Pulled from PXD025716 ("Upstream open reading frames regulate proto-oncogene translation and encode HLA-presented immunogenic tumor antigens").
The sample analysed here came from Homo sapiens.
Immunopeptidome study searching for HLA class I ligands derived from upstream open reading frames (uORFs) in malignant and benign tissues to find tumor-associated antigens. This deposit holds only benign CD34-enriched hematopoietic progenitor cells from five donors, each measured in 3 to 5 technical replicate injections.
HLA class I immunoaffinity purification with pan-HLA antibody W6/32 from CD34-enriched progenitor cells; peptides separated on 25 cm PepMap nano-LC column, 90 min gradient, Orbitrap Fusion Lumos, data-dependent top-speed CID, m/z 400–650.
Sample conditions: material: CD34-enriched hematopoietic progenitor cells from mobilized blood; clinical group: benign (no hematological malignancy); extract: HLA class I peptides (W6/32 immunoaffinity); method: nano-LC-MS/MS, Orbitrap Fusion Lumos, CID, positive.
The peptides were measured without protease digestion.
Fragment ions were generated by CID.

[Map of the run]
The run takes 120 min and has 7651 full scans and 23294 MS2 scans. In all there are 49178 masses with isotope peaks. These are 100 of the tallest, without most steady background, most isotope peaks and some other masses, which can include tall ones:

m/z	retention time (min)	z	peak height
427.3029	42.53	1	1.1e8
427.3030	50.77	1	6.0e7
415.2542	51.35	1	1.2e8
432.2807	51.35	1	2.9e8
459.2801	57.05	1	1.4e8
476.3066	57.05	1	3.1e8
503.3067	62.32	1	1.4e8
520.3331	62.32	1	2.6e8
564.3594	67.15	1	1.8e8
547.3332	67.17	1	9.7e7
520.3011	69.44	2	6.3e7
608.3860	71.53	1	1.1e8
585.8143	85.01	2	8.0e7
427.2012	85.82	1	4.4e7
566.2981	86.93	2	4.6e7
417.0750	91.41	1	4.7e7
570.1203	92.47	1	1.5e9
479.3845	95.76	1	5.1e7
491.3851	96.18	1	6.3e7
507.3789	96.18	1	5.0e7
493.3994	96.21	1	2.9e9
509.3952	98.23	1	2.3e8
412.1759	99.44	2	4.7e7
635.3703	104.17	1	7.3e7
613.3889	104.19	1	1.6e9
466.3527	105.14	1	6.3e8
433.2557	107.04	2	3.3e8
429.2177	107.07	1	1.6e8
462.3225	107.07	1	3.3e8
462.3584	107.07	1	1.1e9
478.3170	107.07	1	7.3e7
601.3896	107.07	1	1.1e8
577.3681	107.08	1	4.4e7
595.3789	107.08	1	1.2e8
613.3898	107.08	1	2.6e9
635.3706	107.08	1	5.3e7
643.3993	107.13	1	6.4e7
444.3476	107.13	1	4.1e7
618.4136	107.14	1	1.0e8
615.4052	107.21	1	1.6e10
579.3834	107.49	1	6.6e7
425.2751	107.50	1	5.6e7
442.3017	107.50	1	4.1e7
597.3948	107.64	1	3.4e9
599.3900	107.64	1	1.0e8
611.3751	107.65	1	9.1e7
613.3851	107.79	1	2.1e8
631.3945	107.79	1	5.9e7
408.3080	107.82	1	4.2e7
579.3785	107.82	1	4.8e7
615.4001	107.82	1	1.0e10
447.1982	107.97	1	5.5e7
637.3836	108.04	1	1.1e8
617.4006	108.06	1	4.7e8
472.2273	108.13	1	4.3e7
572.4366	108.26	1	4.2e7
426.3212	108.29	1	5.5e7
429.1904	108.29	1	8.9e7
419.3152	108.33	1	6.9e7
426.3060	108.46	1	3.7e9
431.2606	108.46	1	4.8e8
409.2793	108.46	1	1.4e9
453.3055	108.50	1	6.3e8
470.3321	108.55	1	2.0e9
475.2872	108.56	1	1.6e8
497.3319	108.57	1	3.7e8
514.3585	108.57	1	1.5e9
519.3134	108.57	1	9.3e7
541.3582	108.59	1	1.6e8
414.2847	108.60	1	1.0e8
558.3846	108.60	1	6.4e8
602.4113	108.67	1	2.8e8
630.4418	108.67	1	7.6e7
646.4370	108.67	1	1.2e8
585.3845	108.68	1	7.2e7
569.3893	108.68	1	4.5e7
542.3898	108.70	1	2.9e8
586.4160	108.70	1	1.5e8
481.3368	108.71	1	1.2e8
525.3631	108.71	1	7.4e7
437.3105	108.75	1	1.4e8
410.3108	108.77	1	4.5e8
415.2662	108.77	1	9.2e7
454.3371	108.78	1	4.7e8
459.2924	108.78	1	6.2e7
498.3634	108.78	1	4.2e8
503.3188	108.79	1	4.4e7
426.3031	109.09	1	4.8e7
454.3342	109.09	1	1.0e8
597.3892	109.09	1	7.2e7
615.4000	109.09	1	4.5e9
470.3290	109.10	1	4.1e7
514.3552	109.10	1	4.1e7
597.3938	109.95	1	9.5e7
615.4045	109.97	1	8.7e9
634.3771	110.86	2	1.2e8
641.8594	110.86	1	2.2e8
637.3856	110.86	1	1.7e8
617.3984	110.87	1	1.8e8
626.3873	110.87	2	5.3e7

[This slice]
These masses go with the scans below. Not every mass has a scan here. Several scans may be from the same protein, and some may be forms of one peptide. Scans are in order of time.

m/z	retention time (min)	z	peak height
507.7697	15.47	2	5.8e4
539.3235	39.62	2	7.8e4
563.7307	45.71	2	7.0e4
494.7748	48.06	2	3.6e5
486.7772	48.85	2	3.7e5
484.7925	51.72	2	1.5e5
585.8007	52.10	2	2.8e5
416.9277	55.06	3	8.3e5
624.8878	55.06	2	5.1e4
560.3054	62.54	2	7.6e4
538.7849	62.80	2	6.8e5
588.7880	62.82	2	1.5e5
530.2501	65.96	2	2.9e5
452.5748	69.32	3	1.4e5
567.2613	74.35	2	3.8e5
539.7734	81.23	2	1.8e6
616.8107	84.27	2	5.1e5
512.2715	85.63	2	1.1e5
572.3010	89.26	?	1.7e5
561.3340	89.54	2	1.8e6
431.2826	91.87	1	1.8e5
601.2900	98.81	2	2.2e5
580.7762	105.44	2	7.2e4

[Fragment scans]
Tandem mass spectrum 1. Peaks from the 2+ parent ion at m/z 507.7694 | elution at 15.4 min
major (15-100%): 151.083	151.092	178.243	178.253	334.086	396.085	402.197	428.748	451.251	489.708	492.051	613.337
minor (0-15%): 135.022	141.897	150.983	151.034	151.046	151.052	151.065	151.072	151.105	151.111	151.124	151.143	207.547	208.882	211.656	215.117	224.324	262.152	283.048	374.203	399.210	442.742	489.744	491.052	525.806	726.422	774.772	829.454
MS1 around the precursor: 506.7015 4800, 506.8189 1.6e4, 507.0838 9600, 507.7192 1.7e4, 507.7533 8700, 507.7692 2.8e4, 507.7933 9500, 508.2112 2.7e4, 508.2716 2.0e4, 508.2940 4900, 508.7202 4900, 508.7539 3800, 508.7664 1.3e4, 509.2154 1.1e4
Peptide: SSNLITHSR
How sure: 90%
Peak labels: y5 = 613.337, b4 = 402.197, y3 = 399.210, a4 = 374.203, y2 = 262.152, y6 = 726.422

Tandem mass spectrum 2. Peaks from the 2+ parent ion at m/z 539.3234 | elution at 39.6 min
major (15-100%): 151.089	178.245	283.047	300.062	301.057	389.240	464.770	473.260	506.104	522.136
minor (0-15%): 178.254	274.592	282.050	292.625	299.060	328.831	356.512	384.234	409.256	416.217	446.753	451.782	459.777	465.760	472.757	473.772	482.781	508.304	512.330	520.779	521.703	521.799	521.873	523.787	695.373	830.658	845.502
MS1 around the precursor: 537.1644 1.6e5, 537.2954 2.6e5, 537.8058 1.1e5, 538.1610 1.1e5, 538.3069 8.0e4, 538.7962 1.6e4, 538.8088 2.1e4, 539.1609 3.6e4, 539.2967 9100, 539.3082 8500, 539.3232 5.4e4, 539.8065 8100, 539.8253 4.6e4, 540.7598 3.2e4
Peptide: no confident match

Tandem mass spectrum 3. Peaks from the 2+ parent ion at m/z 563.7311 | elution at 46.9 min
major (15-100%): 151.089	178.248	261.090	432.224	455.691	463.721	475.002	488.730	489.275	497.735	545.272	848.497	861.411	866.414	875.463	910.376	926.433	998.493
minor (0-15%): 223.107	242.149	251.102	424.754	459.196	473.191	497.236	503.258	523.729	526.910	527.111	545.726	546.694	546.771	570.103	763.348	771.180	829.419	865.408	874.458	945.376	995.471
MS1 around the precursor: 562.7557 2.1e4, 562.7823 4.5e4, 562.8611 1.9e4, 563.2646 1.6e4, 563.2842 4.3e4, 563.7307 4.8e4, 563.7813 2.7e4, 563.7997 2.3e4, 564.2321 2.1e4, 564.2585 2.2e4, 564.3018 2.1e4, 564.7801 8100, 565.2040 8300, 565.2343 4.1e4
Peptide: SEM[Oxidation]EMAHLY
How sure: 85%
Peak labels: y7²⁺ = 455.691, y7 = 910.376, y3 = 432.224, y6 = 763.348, b8²⁺ = 473.191, b8 = 945.376, y4 = 503.258

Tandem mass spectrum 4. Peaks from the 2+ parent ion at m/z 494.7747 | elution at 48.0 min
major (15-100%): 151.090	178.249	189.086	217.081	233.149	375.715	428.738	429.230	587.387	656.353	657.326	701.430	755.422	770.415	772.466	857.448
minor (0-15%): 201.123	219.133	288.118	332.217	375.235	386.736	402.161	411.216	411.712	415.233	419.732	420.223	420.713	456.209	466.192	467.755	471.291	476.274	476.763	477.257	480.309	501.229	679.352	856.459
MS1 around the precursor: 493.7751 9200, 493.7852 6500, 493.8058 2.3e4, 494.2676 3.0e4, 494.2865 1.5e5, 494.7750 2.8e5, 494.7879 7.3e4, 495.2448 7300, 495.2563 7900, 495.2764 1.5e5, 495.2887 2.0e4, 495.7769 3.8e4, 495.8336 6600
Peptide: SEANVRLSL
How sure: 99%
Peak labels: y7 = 772.466, b8²⁺ = 429.230, b2 = 217.081, y6 = 701.430, b7 = 770.415, b8 = 857.448, y5 = 587.387, b6 = 657.326, a2 = 189.086, y3 = 332.217, y2 = 219.133, b8-NH3²⁺ = 420.713, b8-H2O²⁺ = 420.223, b3 = 288.118, y4-NH3 = 471.291, y7²⁺ = 386.736, b5 = 501.229, b4 = 402.161, y2-H2O = 201.123

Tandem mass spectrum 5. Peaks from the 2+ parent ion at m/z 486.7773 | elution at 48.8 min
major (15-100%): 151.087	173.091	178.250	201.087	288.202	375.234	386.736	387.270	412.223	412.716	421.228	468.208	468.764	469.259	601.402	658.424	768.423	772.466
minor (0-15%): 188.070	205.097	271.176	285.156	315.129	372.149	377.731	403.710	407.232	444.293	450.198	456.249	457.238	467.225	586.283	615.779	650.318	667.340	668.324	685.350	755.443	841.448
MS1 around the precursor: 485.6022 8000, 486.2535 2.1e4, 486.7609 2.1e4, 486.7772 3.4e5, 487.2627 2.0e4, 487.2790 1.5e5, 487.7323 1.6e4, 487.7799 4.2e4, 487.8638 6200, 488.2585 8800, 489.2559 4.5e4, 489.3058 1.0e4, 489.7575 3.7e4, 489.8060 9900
Peptide: AENGLTVRL
How sure: 99%
Peak labels: y7 = 772.466, b8²⁺ = 421.228, y3 = 387.270, y2 = 288.202, b5-NH3 = 468.208, y6 = 658.424, b2 = 201.087, b8-NH3²⁺ = 412.716, y7²⁺ = 386.736, y5 = 601.402, b8-H2O²⁺ = 412.223, a2 = 173.091, b8 = 841.448, b5-H2O = 467.225, b6 = 586.283, b7-H2O = 667.340, int(NGL) = 285.156, b4 = 372.149, y7-H2O²⁺ = 377.731, b7-NH3 = 668.324, y7-NH3 = 755.443, b3 = 315.129, b7 = 685.350, y2-NH3 = 271.176

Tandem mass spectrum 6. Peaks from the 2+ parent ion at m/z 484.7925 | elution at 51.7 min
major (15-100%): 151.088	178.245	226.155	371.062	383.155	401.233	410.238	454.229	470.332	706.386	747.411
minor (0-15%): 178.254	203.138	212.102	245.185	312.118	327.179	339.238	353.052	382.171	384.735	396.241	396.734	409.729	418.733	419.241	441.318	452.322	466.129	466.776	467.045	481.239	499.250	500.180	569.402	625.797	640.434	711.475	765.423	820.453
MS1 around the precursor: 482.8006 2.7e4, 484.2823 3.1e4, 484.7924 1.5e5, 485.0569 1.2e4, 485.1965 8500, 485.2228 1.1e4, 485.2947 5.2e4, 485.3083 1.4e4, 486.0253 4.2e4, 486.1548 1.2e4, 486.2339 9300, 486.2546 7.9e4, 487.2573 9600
Peptide: QEAAVPKIL
How sure: 99%
Peak labels: y4 = 470.332, b4-NH3 = 383.155, b8-H2O²⁺ = 410.238, b7-H2O = 706.386, int(PK) = 226.155, y5 = 569.402, b5-H2O = 481.239, b8-NH3 = 820.453, b5 = 499.250, y7 = 711.475, b4-H2O = 382.171, y2 = 245.185, int(PKI) = 339.238, b8²⁺ = 419.241, b3-NH3 = 312.118, y4-H2O = 452.322, y6 = 640.434

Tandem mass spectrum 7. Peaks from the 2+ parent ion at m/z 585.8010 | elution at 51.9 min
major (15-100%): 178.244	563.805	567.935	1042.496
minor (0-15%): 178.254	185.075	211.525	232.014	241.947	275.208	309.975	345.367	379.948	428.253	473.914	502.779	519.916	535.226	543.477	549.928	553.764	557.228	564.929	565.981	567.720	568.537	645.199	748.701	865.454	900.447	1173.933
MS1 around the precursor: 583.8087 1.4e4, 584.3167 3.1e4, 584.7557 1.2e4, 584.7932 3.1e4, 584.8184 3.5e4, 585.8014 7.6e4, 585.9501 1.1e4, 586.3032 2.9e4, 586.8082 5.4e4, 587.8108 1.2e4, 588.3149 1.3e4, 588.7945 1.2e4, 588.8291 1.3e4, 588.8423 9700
Peptide: not identified

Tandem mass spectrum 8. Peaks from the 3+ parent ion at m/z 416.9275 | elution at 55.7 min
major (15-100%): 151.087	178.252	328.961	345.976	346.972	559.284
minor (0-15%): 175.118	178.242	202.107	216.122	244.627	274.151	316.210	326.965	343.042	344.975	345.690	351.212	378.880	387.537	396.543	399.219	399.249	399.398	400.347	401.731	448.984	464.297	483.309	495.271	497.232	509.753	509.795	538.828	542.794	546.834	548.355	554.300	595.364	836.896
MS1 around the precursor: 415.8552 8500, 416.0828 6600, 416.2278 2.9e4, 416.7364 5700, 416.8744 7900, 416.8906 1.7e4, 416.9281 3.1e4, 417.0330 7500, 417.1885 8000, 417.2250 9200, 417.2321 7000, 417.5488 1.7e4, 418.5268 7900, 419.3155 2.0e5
Peptide: RQLFRILFR
How sure: 90%
Peak labels: y8²⁺ = 546.834, y4 = 548.355, b7²⁺ = 464.297, b5²⁺ = 351.212, y1 = 175.118

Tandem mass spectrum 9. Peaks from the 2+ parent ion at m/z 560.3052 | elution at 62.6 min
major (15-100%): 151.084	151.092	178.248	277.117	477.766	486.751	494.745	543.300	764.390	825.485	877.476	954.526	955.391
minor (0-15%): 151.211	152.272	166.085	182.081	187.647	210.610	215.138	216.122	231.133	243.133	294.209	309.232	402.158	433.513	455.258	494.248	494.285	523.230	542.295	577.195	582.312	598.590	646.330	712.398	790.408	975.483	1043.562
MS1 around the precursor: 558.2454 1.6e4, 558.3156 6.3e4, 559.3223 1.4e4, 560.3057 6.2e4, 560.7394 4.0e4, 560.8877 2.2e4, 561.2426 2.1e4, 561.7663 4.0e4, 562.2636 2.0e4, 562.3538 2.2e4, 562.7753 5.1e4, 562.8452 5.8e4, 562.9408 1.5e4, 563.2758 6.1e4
Peptide: IEINNKLEF
How sure: 99%
Peak labels: b8 = 954.526, y7 = 877.476, b8²⁺ = 477.766, b7 = 825.485, y2-H2O = 277.117, y6 = 764.390, b2 = 243.133, b6 = 712.398, a2 = 215.138, y1 = 166.085

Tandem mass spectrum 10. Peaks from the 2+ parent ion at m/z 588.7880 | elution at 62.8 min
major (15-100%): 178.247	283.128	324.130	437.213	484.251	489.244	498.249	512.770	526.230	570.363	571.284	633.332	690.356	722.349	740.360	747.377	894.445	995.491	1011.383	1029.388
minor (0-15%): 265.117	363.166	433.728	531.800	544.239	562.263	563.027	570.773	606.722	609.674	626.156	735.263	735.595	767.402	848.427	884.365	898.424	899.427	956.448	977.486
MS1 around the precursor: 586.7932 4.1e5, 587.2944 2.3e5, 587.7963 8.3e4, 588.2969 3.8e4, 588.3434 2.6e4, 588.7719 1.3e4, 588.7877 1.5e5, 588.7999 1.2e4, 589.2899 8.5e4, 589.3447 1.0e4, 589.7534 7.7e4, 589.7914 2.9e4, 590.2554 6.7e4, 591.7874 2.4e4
Peptide: GEHLPVGGFTY
How sure: 99%
Peak labels: b9 = 894.445, b10²⁺ = 498.249, b10-H2O²⁺ = 489.244, y2 = 283.128, b6 = 633.332, b10 = 995.491, b4 = 437.213, y7 = 740.360, b8 = 747.377, y7-H2O = 722.349, b3 = 324.130, y5-H2O = 526.230, b7 = 690.356, y5 = 544.239, b10-H2O = 977.486, y2-H2O = 265.117, int(GGFT) = 363.166

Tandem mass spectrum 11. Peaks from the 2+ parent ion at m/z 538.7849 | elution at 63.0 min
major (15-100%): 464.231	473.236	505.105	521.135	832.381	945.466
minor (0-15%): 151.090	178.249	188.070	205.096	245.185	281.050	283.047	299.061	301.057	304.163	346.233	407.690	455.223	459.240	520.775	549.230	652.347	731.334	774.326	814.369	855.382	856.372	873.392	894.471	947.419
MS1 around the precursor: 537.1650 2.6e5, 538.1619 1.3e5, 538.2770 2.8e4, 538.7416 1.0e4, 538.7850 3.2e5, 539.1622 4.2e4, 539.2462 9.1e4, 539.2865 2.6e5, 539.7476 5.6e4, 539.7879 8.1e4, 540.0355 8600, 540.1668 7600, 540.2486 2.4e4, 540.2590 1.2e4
Peptide: FGPQVSDTLL
How sure: 90%
Peak labels: b9 = 945.466, b8 = 832.381, y2 = 245.185, b8-H2O = 814.369, b2 = 205.096, b7 = 731.334, y3 = 346.233

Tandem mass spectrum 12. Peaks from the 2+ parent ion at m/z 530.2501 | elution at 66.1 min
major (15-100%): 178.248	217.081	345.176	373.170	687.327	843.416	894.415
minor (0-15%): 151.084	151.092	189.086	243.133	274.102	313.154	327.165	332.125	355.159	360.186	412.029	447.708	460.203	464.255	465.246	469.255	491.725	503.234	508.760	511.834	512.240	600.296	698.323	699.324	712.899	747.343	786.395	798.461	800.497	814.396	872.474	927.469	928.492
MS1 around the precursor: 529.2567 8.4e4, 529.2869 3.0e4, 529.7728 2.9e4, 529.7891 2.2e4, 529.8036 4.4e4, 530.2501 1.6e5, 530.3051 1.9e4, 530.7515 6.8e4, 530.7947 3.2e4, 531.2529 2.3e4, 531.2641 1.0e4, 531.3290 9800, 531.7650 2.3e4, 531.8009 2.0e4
Peptide: SEGVSMRFF
How sure: 99%
Peak labels: y5 = 687.327, y7 = 843.416, a4 = 345.176, b4 = 373.170, b2 = 217.081, b8 = 894.415, y4 = 600.296, b7 = 747.343, b3 = 274.102, b8²⁺ = 447.708, y3 = 469.255, y2 = 313.154, y6 = 786.395, a2 = 189.086, b5 = 460.203, b4-H2O = 355.159

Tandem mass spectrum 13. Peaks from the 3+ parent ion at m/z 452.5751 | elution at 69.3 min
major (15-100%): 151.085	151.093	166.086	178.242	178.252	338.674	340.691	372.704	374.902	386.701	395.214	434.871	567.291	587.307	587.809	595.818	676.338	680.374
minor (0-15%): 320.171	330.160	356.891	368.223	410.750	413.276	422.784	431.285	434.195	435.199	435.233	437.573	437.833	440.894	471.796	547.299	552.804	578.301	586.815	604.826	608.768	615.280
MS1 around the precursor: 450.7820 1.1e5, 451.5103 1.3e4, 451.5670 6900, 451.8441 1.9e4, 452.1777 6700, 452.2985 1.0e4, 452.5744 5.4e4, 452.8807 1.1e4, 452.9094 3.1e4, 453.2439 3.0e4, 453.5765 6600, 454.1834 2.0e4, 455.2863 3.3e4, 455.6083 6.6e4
Peptide: RYLNELKWSF
How sure: 99%
Peak labels: b9²⁺ = 595.818, y4 = 567.291, b5 = 676.338, b5²⁺ = 338.674, y5 = 680.374, y1 = 166.086, b9-NH3²⁺ 13C = 587.809, b6²⁺ = 395.214, b9-NH3²⁺ = 587.307, y5²⁺ = 340.691, b6-NH3²⁺ = 386.701, b9-H2O²⁺ = 586.815, b2 = 320.171, b5-NH3²⁺ = 330.160, b4 = 547.299

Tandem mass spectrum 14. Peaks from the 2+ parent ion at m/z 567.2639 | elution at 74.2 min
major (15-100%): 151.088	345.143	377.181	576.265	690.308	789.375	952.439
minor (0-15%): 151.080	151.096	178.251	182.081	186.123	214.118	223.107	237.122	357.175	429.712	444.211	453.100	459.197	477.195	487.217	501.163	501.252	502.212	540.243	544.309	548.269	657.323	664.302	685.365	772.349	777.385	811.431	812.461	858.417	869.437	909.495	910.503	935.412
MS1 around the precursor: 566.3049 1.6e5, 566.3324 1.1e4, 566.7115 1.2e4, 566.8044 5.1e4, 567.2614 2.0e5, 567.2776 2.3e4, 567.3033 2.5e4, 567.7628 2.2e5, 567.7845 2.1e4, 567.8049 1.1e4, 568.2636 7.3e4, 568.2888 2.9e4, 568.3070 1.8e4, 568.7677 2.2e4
Peptide: AEEFVNVYY
How sure: 99%
Peak labels: b5 = 576.265, y2 = 345.143, int(NVY) = 377.181, b8 = 952.439, b7 = 789.375, b6 = 690.308, y3 = 444.211, b4 = 477.195, y1 = 182.081, y5 = 657.323, int(VN) = 214.118, a5 = 548.269, b7-NH3 = 772.349, y4-H2O = 540.243, int(VN-CO) = 186.123, b8-NH3 = 935.412

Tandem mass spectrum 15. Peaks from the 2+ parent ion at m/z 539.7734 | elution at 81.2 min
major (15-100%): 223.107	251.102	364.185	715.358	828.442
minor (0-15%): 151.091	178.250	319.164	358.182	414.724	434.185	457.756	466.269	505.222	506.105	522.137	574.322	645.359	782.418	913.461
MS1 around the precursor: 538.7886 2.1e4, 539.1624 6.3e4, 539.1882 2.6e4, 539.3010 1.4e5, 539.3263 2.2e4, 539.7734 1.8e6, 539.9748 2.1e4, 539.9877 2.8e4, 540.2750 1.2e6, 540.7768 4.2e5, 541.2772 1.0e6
Peptide: SYLPLAHMF
How sure: 99%
Peak labels: y6 = 715.358, b3 = 364.185, b2 = 251.102, y7 = 828.442, a2 = 223.107, y7²⁺ = 414.724, y3 = 434.185, b6 = 645.359, y6²⁺ = 358.182, b8 = 913.461, y4 = 505.222, b7 = 782.418, b5 = 574.322

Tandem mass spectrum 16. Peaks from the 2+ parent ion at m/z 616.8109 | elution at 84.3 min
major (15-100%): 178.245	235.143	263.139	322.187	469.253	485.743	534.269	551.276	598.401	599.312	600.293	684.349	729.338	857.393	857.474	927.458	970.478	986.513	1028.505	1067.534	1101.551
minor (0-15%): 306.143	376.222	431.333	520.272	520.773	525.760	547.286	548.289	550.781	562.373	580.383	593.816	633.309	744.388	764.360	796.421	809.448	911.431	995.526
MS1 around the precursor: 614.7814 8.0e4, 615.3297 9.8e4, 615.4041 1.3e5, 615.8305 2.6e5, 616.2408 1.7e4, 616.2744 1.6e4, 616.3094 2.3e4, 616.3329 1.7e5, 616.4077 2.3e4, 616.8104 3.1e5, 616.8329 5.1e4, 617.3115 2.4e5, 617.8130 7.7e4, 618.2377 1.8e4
Peptide: VYIQEMFRF
How sure: 99%
Peak labels: b8²⁺ = 534.269, y7 = 970.478, y6 = 857.393, y5 = 729.338, y7²⁺ = 485.743, y4 = 600.293, y3 = 469.253, a2 = 235.143, b2 = 263.139, y2 = 322.187, b8 = 1067.534, b7 = 911.431, b8-NH3²⁺ = 525.760, b3 = 376.222, b6 = 764.360

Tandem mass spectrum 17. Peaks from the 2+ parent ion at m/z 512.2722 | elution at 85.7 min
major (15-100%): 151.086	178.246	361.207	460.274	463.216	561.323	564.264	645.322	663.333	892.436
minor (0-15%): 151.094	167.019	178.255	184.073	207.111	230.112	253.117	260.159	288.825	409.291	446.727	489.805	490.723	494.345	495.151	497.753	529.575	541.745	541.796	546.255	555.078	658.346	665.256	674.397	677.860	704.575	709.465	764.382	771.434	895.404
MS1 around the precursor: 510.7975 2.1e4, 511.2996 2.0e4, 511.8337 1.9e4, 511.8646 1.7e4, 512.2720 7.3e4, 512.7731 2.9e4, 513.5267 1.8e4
Peptide: SFDLTVTQL
How sure: 99%
Peak labels: y3 = 361.207, b6 = 663.333, y5 = 561.323, b5 = 564.264, b6-H2O = 645.322, b4 = 463.216, y4 = 460.274, b8 = 892.436, int(TQ) = 230.112, b5-H2O = 546.255, b7 = 764.382, y2 = 260.159, a2 = 207.111

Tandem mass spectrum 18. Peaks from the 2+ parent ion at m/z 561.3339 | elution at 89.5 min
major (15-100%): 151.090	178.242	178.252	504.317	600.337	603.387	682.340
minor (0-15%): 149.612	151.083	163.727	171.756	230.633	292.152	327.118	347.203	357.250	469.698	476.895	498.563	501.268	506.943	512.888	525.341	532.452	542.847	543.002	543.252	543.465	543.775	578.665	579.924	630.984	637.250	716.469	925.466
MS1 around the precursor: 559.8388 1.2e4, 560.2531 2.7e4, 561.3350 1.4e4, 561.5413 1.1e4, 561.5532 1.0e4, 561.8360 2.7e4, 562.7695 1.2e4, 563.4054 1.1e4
Peptide: EYLIVFPKL
How sure: 99%
Peak labels: b5-H2O = 600.337, y4 = 504.317, y5 = 603.387, y3 = 357.250, b4-H2O = 501.268, y6 = 716.469

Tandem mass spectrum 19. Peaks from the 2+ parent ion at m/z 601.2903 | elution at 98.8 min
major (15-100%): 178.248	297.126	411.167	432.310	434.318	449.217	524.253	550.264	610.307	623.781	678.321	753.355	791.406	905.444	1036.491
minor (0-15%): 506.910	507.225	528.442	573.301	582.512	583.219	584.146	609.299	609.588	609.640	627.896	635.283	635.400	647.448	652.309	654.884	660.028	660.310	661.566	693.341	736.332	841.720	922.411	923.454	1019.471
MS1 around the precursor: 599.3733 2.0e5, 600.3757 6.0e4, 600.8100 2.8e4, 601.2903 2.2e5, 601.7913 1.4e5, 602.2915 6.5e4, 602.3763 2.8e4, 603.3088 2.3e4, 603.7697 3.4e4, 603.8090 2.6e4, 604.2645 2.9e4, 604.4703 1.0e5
Peptide: VYWTQLNMF
How sure: 99%
Peak labels: b6 = 791.406, b8 = 1036.491, b5 = 678.321, y6 = 753.355, y3 = 411.167, y4 = 524.253, b7 = 905.444, b3 = 449.217, y2 = 297.126, b4 = 550.264, y4-NH3 = 507.225, y5 = 652.309, y6-NH3 = 736.332, b5-H2O = 660.310, b8-NH3 = 1019.471, y7-NH3 = 922.411, y5-NH3 = 635.283

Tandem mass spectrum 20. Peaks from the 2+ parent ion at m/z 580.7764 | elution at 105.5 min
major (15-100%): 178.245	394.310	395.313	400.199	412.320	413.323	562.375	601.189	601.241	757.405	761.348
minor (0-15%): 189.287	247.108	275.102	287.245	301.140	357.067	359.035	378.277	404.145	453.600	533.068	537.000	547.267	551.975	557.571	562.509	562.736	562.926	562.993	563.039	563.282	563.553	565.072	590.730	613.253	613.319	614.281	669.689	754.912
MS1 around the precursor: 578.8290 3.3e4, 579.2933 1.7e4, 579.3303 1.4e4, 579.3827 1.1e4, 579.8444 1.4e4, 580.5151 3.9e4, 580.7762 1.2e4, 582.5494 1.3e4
Peptide: [Gln->pyro-Glu]-QYEPLFHML
How sure: 99%
Peak labels: y6 = 757.405, b6 = 761.348, y3 = 400.199, b3 = 404.145, b5 = 614.281, y4 = 547.267, b2 = 275.102, a2 = 247.108

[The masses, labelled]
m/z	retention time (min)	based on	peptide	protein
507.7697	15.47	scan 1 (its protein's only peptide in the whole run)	SSNLITHSR	GFI1B (or a close relative) (rests on one peptide)
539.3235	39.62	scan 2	no label	-
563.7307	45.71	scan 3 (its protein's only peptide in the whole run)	SEM[Oxidation]EMAHLY	TOMM70 (rests on one peptide)
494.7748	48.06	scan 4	SEANVRLSL	DCTN1
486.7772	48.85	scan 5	AENGLTVRL	GTF3C1
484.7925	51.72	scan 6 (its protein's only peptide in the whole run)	QEAAVPKIL	HEMGN (rests on one peptide)
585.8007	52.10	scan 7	no label	-
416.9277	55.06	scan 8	RQLFRILFR	CSNK1A1L (or a close relative)
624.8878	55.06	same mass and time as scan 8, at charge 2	RQLFRILFR	CSNK1A1L (or a close relative)
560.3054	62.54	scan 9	IEINNKLEF	IL1B
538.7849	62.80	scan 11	FGPQVSDTLL	DCTN1
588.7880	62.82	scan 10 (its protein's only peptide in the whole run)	GEHLPVGGFTY	RNF38 (rests on one peptide)
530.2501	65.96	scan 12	SEGVSMRFF	INPP5D
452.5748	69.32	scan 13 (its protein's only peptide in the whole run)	RYLNELKWSF	HDAC11 (rests on one peptide)
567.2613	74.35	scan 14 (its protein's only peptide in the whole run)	AEEFVNVYY	NXT1 (rests on one peptide)
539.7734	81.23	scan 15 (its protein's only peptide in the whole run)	SYLPLAHMF	ACSL5 (rests on one peptide)
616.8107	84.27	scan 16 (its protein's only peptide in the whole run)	VYIQEMFRF	APH1B (rests on one peptide)
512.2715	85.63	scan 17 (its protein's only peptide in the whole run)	SFDLTVTQL	SLC40A1 (rests on one peptide)
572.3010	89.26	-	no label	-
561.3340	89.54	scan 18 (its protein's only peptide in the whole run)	EYLIVFPKL	MARCHF5 (rests on one peptide)
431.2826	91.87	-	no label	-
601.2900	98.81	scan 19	VYWTQLNMF	RPN2
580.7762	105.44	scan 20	[Gln->pyro-Glu]-QYEPLFHML	PIK3CD

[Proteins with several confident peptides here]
- Scans 4 and 11: 2 peptides of Dynactin subunit 1 (DCTN1, Q14203). These scans cover residues 819-828 and 967-975 of its 1278 residues.